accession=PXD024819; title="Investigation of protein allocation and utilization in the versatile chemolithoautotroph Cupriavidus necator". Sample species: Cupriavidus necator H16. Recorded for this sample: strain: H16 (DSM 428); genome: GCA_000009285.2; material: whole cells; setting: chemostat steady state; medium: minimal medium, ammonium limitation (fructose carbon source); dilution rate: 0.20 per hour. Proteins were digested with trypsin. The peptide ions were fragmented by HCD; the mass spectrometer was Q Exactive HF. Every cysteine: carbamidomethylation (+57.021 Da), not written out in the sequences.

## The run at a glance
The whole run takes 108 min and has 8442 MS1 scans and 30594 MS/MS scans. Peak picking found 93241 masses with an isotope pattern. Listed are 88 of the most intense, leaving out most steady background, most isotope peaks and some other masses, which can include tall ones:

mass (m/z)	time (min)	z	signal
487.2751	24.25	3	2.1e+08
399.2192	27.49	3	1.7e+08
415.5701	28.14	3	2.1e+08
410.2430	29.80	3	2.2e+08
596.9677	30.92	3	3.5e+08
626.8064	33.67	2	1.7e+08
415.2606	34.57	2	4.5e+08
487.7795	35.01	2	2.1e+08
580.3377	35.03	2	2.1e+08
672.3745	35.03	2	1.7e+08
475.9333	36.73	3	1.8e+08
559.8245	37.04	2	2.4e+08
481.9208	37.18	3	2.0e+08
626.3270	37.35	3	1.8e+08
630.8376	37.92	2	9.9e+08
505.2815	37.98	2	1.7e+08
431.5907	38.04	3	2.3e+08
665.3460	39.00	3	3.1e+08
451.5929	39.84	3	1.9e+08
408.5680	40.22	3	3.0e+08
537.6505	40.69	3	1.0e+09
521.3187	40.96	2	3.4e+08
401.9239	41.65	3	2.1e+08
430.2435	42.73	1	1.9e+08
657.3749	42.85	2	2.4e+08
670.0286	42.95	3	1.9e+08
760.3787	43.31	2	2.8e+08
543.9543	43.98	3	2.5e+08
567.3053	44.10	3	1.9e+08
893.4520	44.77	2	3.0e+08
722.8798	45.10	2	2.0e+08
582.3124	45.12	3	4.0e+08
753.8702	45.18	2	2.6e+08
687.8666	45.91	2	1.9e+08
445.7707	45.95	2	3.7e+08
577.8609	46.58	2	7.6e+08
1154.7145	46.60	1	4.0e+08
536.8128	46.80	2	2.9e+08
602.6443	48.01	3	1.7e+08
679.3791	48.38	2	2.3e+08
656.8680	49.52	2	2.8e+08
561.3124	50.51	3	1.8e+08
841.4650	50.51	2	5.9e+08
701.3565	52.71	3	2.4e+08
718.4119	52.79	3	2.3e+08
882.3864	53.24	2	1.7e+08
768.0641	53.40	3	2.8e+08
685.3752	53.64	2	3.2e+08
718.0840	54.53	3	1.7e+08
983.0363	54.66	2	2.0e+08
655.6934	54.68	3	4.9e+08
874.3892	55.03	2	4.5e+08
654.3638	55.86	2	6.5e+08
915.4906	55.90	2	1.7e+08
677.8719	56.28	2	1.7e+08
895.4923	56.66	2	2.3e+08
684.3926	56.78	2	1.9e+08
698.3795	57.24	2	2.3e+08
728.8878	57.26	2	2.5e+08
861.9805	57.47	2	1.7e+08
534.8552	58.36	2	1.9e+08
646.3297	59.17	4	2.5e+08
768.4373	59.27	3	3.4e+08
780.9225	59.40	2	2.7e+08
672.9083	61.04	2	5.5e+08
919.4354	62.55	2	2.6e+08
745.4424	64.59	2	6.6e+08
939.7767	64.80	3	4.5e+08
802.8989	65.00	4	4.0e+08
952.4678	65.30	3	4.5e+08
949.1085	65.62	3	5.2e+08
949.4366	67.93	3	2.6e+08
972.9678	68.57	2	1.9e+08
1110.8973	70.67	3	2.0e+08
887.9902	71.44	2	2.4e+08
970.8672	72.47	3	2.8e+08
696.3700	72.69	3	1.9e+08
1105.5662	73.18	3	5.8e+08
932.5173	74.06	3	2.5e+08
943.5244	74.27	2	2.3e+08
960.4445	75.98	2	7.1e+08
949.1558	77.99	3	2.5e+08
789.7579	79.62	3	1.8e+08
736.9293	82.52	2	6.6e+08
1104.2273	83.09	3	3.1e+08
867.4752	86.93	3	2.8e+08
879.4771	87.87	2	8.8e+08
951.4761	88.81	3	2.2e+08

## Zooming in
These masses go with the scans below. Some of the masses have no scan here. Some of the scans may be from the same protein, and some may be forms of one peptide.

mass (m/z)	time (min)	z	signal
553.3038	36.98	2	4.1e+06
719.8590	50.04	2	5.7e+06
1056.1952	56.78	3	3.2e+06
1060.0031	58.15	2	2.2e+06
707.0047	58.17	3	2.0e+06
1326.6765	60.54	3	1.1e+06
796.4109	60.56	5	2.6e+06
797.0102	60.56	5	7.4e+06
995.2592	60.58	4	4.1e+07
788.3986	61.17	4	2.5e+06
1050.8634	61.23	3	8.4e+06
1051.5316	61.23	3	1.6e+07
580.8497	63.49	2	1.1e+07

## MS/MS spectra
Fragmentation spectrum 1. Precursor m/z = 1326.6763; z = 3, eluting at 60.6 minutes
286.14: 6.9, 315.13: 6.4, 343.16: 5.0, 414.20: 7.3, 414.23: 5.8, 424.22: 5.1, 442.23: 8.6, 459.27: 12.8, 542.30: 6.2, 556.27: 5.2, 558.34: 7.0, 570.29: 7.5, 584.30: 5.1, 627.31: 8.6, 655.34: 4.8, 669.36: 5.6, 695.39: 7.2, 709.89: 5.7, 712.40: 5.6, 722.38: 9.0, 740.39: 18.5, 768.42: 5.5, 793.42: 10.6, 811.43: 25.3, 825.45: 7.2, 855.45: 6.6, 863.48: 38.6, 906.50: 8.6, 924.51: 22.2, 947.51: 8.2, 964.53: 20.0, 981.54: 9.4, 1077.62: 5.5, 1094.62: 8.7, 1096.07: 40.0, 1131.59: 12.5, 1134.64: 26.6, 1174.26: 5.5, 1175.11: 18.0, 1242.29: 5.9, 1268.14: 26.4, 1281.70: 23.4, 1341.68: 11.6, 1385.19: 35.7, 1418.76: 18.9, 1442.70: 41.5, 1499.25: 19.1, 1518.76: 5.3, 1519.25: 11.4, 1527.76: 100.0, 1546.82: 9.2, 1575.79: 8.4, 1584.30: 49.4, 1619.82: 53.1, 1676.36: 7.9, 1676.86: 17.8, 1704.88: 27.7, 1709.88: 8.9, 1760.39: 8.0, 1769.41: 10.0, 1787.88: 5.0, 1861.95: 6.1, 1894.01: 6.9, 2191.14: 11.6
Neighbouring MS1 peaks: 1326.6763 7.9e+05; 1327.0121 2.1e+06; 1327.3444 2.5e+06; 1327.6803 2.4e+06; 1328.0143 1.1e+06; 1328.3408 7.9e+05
ID: GVVGEQGLALGIDSFGESAPAEALYQHFGLTPAHVAAAAR
Confidence: very strong
Peak assignments: int. VGE = 286.14, int. GEQ = 315.13, int. VGEQ = 414.20, a5 = 414.23, b5-H2O = 424.22, b5 = 442.23, y5 = 459.27, y6 = 558.34, b6 = 570.29, b7 = 627.31, y7 = 695.39, y14^2 = 709.89, a8 = 712.40, b8-H2O = 722.38, b8 = 740.39, b9-H2O = 793.42, b9 = 811.43, y16^2 = 855.45, y9 = 863.48, b10-H2O = 906.50, b10 = 924.51, y18^2 = 947.51, y10 = 964.53, b11 = 981.54, y11 = 1077.62, b12 = 1094.62, y21^2 = 1096.07, y22^2 = 1131.59, y12 = 1134.64, y23^2 = 1175.11, y25^2 = 1268.14, y13 = 1281.70, y26^2 = 1341.68, y27^2 = 1385.19, y14 = 1418.76, y28^2 = 1442.70, y29^2 = 1499.25, y30-H2O^2 = 1518.76, y30-NH3^2 = 1519.25, y30^2 = 1527.76, y15 = 1546.82, y31-NH3^2 = 1575.79, y31^2 = 1584.30, y32^2 = 1619.82, y33^2 = 1676.36, y33^2 iso1 = 1676.86, y34^2 = 1704.88, y16 = 1709.88, b35^2 = 1760.39, b19 = 1787.88, y37^2 = 1861.95, y18 = 1894.01, y21 = 2191.14

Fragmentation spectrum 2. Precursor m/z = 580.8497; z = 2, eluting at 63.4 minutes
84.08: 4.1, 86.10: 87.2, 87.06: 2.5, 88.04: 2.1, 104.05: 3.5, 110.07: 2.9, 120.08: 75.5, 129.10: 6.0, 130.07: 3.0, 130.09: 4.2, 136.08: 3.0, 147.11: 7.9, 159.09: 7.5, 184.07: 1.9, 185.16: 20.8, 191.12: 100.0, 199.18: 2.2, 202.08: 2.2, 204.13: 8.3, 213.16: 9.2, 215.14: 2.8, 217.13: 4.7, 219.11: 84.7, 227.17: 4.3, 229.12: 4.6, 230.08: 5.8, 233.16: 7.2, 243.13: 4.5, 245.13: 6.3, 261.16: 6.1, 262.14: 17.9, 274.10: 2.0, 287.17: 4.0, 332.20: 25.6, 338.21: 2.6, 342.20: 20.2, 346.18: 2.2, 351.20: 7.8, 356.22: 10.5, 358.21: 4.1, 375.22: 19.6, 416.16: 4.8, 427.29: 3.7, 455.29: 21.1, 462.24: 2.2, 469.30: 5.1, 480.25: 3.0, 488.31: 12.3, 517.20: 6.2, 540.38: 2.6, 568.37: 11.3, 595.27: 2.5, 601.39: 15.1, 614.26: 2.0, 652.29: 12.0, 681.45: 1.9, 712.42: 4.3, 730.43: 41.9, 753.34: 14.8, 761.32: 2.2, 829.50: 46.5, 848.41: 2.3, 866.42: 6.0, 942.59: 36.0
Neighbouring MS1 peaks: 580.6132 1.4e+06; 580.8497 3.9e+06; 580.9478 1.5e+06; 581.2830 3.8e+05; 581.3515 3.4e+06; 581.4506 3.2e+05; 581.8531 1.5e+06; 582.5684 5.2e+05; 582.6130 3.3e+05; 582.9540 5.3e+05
ID: AFLVELLIDK
Confidence: very strong
Peak assignments: Imm-K-NH3 = 84.08, Imm-L/I = 86.10, Imm-D = 88.04, Imm-F = 120.08, y1-H2O = 129.10, y1-NH3 = 130.09, y1 = 147.11, int. LV-CO = 185.16, a2 = 191.12, int. LL-CO = 199.18, int. LV = 213.16, int. EL-CO = 215.14, b2 = 219.11, int. LL = 227.17, int. VE = 229.12, int. FL-CO = 233.16, int. EL = 243.13, int. FL = 261.16, y2 = 262.14, b3 = 332.20, int. ELL-H2O = 338.21, int. LVE = 342.20, int. ELL = 356.22, y3 = 375.22, int. LVEL = 455.29, int. ELLI = 469.30, y4 = 488.31, y5 = 601.39, y6-H2O = 712.42, y6 = 730.43, y7 = 829.50, y8 = 942.59

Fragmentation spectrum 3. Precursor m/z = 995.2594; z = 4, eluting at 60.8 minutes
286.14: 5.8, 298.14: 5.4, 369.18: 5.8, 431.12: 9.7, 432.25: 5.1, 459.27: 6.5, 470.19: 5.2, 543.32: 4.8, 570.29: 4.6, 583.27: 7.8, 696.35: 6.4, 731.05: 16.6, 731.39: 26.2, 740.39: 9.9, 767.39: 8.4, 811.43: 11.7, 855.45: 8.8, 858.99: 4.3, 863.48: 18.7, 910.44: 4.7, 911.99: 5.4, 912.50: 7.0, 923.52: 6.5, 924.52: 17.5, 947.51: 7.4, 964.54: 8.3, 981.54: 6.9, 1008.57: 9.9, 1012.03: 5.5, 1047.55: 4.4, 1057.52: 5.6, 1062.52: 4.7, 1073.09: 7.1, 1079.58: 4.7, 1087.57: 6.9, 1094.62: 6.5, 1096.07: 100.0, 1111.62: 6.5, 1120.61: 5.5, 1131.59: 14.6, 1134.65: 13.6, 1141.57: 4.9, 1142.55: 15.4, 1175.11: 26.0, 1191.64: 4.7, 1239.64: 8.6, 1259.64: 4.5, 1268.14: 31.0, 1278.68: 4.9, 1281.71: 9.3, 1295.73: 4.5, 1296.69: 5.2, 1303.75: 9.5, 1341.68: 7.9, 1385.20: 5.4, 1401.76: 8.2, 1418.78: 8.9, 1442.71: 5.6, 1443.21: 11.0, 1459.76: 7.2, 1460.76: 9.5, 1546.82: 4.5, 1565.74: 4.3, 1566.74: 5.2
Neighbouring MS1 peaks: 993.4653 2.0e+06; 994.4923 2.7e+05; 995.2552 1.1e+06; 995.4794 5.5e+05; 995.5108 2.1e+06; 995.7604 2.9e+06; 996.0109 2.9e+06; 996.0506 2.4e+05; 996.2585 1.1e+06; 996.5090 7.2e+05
Same neutral mass as scan 1, in a different charge state and at about the same time. Shared peaks include that scan's y18^2, y21^2, y22^2, y23^2, y25^2, y26^2, y27^2 and y28^2.
ID: GVVGEQGLALGIDSFGESAPAEALYQHFGLTPAHVAAAAR
Confidence: very strong
Peak assignments: int. VGE = 286.14, int. PAE = 298.14, int. APAE = 369.18, y9^2 = 432.25, y5 = 459.27, b6 = 570.29, y21^3 = 731.05, y21^3 iso1 = 731.39, b8 = 740.39, b9 = 811.43, y16^2 = 855.45, y9 = 863.48, y17^2 = 911.99, b10 = 924.52, y18^2 = 947.51, y10 = 964.54, b11 = 981.54, y19^2 = 1012.03, y20^2 = 1047.55, y21-NH3^2 = 1087.57, b12 = 1094.62, y21^2 = 1096.07, y22^2 = 1131.59, y12 = 1134.65, y23^2 = 1175.11, b13-H2O = 1191.64, y24^2 = 1239.64, y25-NH3^2 = 1259.64, y25^2 = 1268.14, b14-H2O = 1278.68, y13 = 1281.71, b14 = 1296.69, y26^2 = 1341.68, y27^2 = 1385.20, y28^2 = 1442.71, y28^2 iso1 = 1443.21, y15 = 1546.82

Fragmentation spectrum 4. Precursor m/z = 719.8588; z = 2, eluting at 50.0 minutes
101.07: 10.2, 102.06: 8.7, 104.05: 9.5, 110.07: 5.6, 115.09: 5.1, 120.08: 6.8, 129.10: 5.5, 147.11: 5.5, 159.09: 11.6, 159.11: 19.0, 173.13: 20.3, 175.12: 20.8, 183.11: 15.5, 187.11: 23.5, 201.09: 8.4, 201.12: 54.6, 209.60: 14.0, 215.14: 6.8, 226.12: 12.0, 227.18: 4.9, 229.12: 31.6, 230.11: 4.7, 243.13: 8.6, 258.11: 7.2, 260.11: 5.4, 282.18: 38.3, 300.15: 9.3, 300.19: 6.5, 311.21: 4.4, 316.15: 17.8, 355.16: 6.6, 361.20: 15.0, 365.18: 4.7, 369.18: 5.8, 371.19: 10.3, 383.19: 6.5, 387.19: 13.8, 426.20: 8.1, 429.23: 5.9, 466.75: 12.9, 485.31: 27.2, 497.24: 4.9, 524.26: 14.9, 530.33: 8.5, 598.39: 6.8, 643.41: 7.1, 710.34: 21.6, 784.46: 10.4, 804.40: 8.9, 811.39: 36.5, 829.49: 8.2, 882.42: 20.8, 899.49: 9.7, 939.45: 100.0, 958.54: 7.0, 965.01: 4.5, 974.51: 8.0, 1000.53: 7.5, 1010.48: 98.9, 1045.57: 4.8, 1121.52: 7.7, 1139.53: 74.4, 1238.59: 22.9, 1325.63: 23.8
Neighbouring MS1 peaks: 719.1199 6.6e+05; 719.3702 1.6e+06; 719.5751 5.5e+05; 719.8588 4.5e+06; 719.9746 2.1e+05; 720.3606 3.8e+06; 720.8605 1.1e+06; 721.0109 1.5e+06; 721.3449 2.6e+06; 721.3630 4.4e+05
ID: ISVEAGATWYWR
Confidence: very strong
Peak assignments: Imm-E = 102.06, Imm-W = 159.09, int. SV-CO = 159.11, a2 = 173.13, y1 = 175.12, b2-H2O = 183.11, int. SV = 187.11, int. EA = 201.09, b2 = 201.12, int. VE = 229.12, int. GAT = 230.11, int. EAG = 258.11, b3-H2O = 282.18, int. VEA = 300.15, b3 = 300.19, int. SVE = 316.15, y2 = 361.20, int. SVEA = 387.19, b4 = 429.23, y8-NH3^2 = 497.24, y3 = 524.26, y4 = 710.34, y5 = 811.39, y6 = 882.42, y7 = 939.45, y8 = 1010.48, y9-H2O = 1121.52, y9 = 1139.53, y10 = 1238.59, y11 = 1325.63

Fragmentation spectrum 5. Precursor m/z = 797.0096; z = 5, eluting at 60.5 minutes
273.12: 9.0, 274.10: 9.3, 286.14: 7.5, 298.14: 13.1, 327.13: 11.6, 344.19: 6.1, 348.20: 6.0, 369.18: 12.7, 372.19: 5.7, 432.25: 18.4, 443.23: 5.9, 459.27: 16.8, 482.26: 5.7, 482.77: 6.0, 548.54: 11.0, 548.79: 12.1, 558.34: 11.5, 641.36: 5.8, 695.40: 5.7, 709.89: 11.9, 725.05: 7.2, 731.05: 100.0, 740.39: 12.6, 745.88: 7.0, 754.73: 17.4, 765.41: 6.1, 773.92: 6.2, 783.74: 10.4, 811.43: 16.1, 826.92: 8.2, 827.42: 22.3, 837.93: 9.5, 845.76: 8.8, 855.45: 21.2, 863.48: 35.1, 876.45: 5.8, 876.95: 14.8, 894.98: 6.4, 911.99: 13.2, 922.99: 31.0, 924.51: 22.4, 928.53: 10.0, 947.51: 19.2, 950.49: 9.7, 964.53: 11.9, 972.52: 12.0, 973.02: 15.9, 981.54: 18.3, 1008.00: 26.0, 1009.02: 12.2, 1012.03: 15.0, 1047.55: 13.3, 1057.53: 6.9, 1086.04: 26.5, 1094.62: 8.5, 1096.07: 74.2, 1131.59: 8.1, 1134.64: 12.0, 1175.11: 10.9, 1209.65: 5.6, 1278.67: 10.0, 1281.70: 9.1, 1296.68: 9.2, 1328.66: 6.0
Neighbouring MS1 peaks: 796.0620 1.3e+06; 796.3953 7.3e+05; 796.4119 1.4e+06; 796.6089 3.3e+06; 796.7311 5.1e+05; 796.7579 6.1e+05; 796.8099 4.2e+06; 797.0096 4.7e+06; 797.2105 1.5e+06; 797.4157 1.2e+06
ID: GVVGEQGLALGIDSFGESAPAEALYQHFGLTPAHVAAAAR via the M+3 peak
Confidence: very strong
Peak assignments: int. GES = 274.10, int. VGE = 286.14, int. PAE = 298.14, y7^2 = 348.20, int. APAE = 369.18, y9^2 = 432.25, y5 = 459.27, int. PAEAL = 482.26, y10^2 = 482.77, y6 = 558.34, y7 = 695.40, y14^2 = 709.89, y21^3 = 731.05, b8 = 740.39, y22^3 = 754.73, y15-NH3^2 = 765.41, y15^2 = 773.92, y23^3 = 783.74, b9 = 811.43, y25^3 = 845.76, y16^2 = 855.45, y9 = 863.48, y17^2 = 911.99, b10 = 924.51, y18^2 = 947.51, y10 = 964.53, b11 = 981.54, y19^2 = 1012.03, y20^2 = 1047.55, b12 = 1094.62, y21^2 = 1096.07, y22^2 = 1131.59, y12 = 1134.64, y23^2 = 1175.11, b13 = 1209.65, b14-H2O = 1278.67, y13 = 1281.70, b14 = 1296.68

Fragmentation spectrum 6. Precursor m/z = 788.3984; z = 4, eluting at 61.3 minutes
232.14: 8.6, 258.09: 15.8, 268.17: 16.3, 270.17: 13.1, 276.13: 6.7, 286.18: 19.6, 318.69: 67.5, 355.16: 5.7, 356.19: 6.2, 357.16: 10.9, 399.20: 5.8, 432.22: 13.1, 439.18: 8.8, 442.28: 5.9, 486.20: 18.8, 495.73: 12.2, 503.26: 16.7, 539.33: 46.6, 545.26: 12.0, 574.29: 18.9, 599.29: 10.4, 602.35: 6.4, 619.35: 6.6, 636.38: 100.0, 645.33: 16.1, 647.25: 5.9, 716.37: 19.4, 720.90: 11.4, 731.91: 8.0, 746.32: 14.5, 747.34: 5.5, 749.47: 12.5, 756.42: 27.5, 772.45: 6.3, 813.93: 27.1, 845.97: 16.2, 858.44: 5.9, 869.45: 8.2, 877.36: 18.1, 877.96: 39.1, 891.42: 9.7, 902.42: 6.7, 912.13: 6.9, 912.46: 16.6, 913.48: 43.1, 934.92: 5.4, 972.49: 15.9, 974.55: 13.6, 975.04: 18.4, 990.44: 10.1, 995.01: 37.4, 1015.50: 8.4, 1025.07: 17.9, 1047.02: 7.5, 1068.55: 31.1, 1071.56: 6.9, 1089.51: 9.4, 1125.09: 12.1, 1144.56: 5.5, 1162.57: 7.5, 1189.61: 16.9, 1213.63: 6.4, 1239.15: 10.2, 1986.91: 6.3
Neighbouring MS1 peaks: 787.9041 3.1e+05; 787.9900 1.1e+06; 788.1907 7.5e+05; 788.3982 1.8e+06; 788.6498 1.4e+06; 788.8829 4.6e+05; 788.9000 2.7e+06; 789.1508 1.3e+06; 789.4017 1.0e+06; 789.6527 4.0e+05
ID: VVSMPCVELFYAQDAAYRDSVLPPGLPR
Confidence: very strong
Peak assignments: int. PC = 258.09, b3-H2O = 268.17, y5^2 = 270.17, b3 = 286.18, y6^2 = 318.69, int. PCV = 357.16, b4-H2O = 399.20, y4 = 442.28, int. PCVE = 486.20, y5 = 539.33, int. PCVEL = 599.29, y6-NH3 = 619.35, y6 = 636.38, y13^2 = 720.90, y7 = 749.47, y14^2 = 756.42, y15^2 = 813.93, y16-NH3^2 = 869.45, y16^2 = 877.96, b8 = 902.42, y24^3 = 912.13, y24^3 iso1 = 912.46, y17^2 = 913.48, y18^2 = 995.01, b9 = 1015.50, y19^2 = 1068.55, y20^2 = 1125.09, b10-H2O = 1144.56, b10 = 1162.57, y21^2 = 1189.61, y22^2 = 1239.15

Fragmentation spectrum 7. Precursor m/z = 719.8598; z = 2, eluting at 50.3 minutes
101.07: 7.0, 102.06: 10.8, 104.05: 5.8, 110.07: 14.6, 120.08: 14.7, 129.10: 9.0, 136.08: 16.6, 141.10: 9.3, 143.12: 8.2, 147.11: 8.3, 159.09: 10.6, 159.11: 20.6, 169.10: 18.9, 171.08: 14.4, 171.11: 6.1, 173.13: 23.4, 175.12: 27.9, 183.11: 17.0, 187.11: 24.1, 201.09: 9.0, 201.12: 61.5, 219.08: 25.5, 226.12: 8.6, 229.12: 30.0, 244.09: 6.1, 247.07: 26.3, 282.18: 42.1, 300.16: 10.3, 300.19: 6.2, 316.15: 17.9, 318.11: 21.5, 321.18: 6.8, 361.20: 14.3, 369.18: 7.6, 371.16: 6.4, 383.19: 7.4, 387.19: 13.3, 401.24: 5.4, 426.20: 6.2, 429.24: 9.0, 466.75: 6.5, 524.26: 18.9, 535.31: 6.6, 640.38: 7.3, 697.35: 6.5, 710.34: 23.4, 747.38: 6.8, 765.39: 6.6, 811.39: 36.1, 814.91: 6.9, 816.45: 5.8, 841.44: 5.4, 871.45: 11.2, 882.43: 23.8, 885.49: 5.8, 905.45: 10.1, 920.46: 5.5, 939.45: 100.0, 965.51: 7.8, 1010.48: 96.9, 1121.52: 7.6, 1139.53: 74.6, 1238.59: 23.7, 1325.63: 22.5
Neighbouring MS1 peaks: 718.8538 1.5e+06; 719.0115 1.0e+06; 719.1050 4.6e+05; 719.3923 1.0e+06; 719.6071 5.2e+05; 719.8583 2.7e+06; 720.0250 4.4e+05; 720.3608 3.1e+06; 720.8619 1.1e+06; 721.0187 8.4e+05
Same precursor as scan 4 and at about the same time. The peaks in common include that scan's y4, y5, y6, y7, y8, y9, y10 and y11.
ID: ISVEAGATWYWR
Confidence: very strong
Peak assignments: Imm-E = 102.06, Imm-Y = 136.08, Imm-W = 159.09, int. SV-CO = 159.11, int. SV-H2O = 169.10, a2 = 173.13, y1 = 175.12, b2-H2O = 183.11, int. SV = 187.11, int. EA = 201.09, b2 = 201.12, int. VE = 229.12, b3-H2O = 282.18, int. VEA = 300.16, b3 = 300.19, int. SVE = 316.15, y2 = 361.20, int. SVEA = 387.19, a4 = 401.24, b4 = 429.24, y3 = 524.26, y4 = 710.34, y5 = 811.39, y6 = 882.43, y7 = 939.45, y8 = 1010.48, y9-H2O = 1121.52, y9 = 1139.53, y10 = 1238.59, y11 = 1325.63

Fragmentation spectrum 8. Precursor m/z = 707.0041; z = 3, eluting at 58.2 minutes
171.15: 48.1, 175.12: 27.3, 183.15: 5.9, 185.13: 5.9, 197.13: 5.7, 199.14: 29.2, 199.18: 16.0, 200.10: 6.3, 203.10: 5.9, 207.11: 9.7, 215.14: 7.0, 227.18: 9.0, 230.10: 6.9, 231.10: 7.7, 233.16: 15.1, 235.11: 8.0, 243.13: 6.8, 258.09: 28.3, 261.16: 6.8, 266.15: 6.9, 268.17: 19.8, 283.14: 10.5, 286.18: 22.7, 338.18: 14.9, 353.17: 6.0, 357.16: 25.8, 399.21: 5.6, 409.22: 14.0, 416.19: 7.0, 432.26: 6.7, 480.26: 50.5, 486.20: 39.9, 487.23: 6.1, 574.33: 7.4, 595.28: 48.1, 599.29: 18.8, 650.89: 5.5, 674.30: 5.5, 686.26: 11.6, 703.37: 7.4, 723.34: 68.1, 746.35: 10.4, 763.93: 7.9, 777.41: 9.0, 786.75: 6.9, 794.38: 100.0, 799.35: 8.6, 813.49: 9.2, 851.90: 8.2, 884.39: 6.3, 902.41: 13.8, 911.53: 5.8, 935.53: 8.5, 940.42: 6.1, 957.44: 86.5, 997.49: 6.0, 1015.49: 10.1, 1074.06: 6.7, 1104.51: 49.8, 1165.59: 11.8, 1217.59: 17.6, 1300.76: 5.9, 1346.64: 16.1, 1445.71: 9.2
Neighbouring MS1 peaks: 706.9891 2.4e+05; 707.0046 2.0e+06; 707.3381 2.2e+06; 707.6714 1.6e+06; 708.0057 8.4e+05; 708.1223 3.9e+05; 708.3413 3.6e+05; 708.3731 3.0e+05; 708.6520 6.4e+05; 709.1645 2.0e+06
Relative to scan 6, this peptide measures about 1031.57 Da lighter. The peaks in common include that scan's b3, b8 and b9.
ID: VVSMPCVELFYAQDAAYR
Confidence: very strong
Peak assignments: a2 = 171.15, y1 = 175.12, b2 = 199.14, int. AQ = 200.10, int. YA-CO = 207.11, int. EL-CO = 215.14, int. PC-CO = 230.10, int. LF-CO = 233.16, int. YA = 235.11, int. EL = 243.13, int. PC = 258.09, int. LF = 261.16, b3-H2O = 268.17, b3 = 286.18, y2 = 338.18, y6-H2O^2 = 353.17, int. PCV = 357.16, b4-H2O = 399.21, y3 = 409.22, y4 = 480.26, int. PCVE = 486.20, y5 = 595.28, int. PCVEL = 599.29, b6 = 674.30, y6 = 723.34, int. PCVELF = 746.35, y7 = 794.38, y14^2 = 851.90, b8 = 902.41, y8-NH3 = 940.42, y8 = 957.44, b9-H2O = 997.49, b9 = 1015.49, y9 = 1104.51, y10 = 1217.59, y11 = 1346.64, y12 = 1445.71

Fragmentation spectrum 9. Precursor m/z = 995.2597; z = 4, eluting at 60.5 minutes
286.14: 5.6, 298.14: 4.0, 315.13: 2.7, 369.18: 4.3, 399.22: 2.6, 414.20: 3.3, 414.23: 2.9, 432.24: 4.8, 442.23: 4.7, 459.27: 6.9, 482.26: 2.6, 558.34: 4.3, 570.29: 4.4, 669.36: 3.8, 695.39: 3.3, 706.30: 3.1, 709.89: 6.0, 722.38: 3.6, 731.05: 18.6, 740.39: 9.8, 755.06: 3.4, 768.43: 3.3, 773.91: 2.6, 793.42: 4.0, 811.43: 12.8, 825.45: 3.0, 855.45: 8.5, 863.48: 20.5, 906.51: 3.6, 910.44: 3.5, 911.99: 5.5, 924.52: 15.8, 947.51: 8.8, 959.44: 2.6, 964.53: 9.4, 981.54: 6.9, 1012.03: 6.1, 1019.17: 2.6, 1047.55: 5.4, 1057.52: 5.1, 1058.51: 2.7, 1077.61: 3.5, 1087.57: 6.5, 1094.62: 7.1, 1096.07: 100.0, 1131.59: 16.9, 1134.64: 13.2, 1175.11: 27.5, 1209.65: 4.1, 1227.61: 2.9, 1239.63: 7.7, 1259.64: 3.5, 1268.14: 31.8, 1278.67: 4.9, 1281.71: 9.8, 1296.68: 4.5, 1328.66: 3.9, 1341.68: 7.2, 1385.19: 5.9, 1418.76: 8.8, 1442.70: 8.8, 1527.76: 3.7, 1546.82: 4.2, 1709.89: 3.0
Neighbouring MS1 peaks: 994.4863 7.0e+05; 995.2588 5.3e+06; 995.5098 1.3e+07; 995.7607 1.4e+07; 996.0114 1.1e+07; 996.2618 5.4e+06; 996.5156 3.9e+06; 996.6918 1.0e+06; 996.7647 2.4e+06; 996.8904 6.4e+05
Same precursor as scan 3 and at about the same time. The peaks in common include scan 3's y21^3, y22^2, y23^2, y24^2, y25^2, y26^2, y27^2 and y28^2.
ID: GVVGEQGLALGIDSFGESAPAEALYQHFGLTPAHVAAAAR
Confidence: very strong
Peak assignments: int. VGE = 286.14, int. PAE = 298.14, int. GEQ = 315.13, int. APAE = 369.18, int. LGID = 399.22, int. VGEQ = 414.20, a5 = 414.23, y9^2 = 432.24, b5 = 442.23, y5 = 459.27, int. PAEAL = 482.26, y6 = 558.34, b6 = 570.29, y7 = 695.39, y14^2 = 709.89, b8-H2O = 722.38, y21^3 = 731.05, b8 = 740.39, y15^2 = 773.91, b9-H2O = 793.42, b9 = 811.43, y16^2 = 855.45, y9 = 863.48, b10-H2O = 906.51, y17^2 = 911.99, b10 = 924.52, y18^2 = 947.51, y10 = 964.53, b11 = 981.54, y19^2 = 1012.03, y20^2 = 1047.55, y11 = 1077.61, y21-NH3^2 = 1087.57, b12 = 1094.62, y21^2 = 1096.07, y22^2 = 1131.59, y12 = 1134.64, y23^2 = 1175.11, b13 = 1209.65, y24^2 = 1239.63, y25-NH3^2 = 1259.64, y25^2 = 1268.14, b14-H2O = 1278.67, y13 = 1281.71, b14 = 1296.68, y26^2 = 1341.68, y27^2 = 1385.19, y14 = 1418.76, y28^2 = 1442.70, y30^2 = 1527.76, y15 = 1546.82, y16 = 1709.89

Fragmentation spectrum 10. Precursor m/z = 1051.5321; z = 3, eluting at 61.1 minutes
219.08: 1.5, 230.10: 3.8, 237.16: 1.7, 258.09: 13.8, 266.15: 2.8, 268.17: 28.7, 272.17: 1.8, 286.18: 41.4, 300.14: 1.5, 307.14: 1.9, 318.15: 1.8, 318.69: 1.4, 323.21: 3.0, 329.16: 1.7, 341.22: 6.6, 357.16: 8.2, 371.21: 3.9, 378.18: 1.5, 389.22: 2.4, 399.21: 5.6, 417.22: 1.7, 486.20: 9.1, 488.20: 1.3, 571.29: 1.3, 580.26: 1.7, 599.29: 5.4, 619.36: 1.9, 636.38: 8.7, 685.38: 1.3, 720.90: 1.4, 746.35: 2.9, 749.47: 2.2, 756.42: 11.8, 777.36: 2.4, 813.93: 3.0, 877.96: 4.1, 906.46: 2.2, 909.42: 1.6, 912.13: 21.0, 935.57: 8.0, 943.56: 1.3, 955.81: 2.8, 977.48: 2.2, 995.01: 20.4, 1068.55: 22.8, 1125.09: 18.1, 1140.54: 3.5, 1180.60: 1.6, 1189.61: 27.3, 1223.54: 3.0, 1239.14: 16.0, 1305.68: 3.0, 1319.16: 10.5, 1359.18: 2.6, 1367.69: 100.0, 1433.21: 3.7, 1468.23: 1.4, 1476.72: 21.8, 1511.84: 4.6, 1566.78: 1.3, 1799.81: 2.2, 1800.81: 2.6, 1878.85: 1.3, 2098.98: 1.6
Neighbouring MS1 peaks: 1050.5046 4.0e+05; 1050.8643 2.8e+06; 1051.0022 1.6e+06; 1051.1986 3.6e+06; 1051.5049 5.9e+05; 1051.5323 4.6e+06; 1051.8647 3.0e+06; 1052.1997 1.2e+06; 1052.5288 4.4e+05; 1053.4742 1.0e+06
ID: VVSMPCVELFYAQDAAYRDSVLPPGLPR via the M+2 peak
Confidence: very strong
Peak assignments: int. SM = 219.08, int. PC-CO = 230.10, int. PC = 258.09, b3-H2O = 268.17, y2 = 272.17, b3 = 286.18, int. VSM-H2O = 300.14, int. VSM = 318.15, y6^2 = 318.69, int. PCV = 357.16, a4 = 389.22, b4-H2O = 399.21, b4 = 417.22, int. PCVE = 486.20, int. MPCV = 488.20, int. PCVEL = 599.29, y6-NH3 = 619.36, y6 = 636.38, y12^2 = 685.38, y13^2 = 720.90, int. PCVELF = 746.35, y7 = 749.47, y14^2 = 756.42, y15^2 = 813.93, y16^2 = 877.96, y9 = 935.57, y25^3 = 955.81, y18^2 = 995.01, y19^2 = 1068.55, y20^2 = 1125.09, y21-H2O^2 = 1180.60, y21^2 = 1189.61, y22^2 = 1239.14, y23^2 = 1319.16, y24-NH3^2 = 1359.18, y24^2 = 1367.69, y25^2 = 1433.21, y26^2 = 1476.72, y14 = 1511.84

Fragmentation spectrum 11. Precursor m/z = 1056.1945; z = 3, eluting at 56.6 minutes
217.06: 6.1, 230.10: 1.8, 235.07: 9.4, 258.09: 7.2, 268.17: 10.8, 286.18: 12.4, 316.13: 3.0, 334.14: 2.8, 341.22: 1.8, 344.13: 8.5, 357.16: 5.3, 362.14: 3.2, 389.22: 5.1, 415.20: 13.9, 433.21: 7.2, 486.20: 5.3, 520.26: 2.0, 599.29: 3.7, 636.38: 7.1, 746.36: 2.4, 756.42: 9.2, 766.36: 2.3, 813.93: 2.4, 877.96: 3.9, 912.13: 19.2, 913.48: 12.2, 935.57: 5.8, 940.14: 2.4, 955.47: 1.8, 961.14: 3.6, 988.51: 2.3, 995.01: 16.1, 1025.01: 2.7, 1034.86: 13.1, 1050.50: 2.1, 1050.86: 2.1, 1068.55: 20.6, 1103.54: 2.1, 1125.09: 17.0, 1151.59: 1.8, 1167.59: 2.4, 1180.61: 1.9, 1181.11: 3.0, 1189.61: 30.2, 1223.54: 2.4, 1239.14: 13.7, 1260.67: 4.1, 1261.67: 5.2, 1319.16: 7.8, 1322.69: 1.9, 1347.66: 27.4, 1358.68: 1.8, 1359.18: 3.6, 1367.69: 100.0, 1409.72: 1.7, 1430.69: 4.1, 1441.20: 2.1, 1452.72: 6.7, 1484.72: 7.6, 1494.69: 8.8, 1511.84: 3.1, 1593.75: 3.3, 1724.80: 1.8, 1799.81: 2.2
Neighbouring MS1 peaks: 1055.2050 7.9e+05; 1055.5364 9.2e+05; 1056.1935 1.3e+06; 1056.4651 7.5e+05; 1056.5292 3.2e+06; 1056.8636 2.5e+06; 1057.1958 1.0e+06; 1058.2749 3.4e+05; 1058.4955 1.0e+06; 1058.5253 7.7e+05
Compared with scan 6, the neutral mass is about 16.00 Da heavier. Shared peaks include that scan's y15^2, y16^2, y17^2, y18^2, y19^2, y20^2, y21^2 and y22^2.
ID: VVSM(+15.99)PCVELFYAQDAAYRDSVLPPGLPR
Confidence: very strong
Peak assignments: int. SM(+15.99)-H2O = 217.06, int. PC-CO = 230.10, int. SM(+15.99) = 235.07, int. PC = 258.09, b3-H2O = 268.17, b3 = 286.18, int. VSM(+15.99)-H2O = 316.13, int. VSM(+15.99) = 334.14, int. PCV = 357.16, b4-H2O = 415.20, b4 = 433.21, int. PCVE = 486.20, int. PCVEL = 599.29, y6 = 636.38, int. PCVELF = 746.36, y14^2 = 756.42, y15^2 = 813.93, y16^2 = 877.96, y17^2 = 913.48, y9 = 935.57, y25^3 = 961.14, y18^2 = 995.01, p-CH4SO^3 = 1034.86, y19^2 = 1068.55, y20^2 = 1125.09, y21-H2O^2 = 1180.61, y21-H2O^2 iso1 = 1181.11, y21^2 = 1189.61, y22^2 = 1239.14, y23^2 = 1319.16, y24-H2O^2 = 1358.68, y24-NH3^2 = 1359.18, y24^2 = 1367.69, y25^2 = 1441.20, y26-CH4SO^2 = 1452.72, y26^2 = 1484.72, y14 = 1511.84

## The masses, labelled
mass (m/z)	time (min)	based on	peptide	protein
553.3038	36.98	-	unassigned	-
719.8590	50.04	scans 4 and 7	ISVEAGATWYWR	cbbTP
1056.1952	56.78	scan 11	VVSM(+15.99)PCVELFYAQDAAYRDSVLPPGLPR	cbbTP
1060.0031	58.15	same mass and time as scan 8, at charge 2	VVSMPCVELFYAQDAAYR	cbbTP
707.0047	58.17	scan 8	VVSMPCVELFYAQDAAYR	cbbTP
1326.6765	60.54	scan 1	GVVGEQGLALGIDSFGESAPAEALYQHFGLTPAHVAAAAR	cbbTP
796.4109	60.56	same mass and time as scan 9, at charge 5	GVVGEQGLALGIDSFGESAPAEALYQHFGLTPAHVAAAAR	cbbTP
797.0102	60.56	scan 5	GVVGEQGLALGIDSFGESAPAEALYQHFGLTPAHVAAAAR via the M+3 peak	cbbTP
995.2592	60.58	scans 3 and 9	GVVGEQGLALGIDSFGESAPAEALYQHFGLTPAHVAAAAR	cbbTP
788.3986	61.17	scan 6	VVSMPCVELFYAQDAAYRDSVLPPGLPR	cbbTP
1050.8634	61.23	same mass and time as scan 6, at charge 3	VVSMPCVELFYAQDAAYRDSVLPPGLPR	cbbTP
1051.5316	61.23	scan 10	VVSMPCVELFYAQDAAYRDSVLPPGLPR via the M+2 peak	cbbTP
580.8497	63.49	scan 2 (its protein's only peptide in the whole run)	AFLVELLIDK	Uncharacterized protein (Q0K3N5) (rests on one peptide)

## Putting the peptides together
- Scans 1, 3, 4, 5, 6, 7, 8, 9, 10 and 11: 4 peptides of Transketolase, plasmid (cbbTP, P21726). These scans cover residues 585-664 of its 670 residues.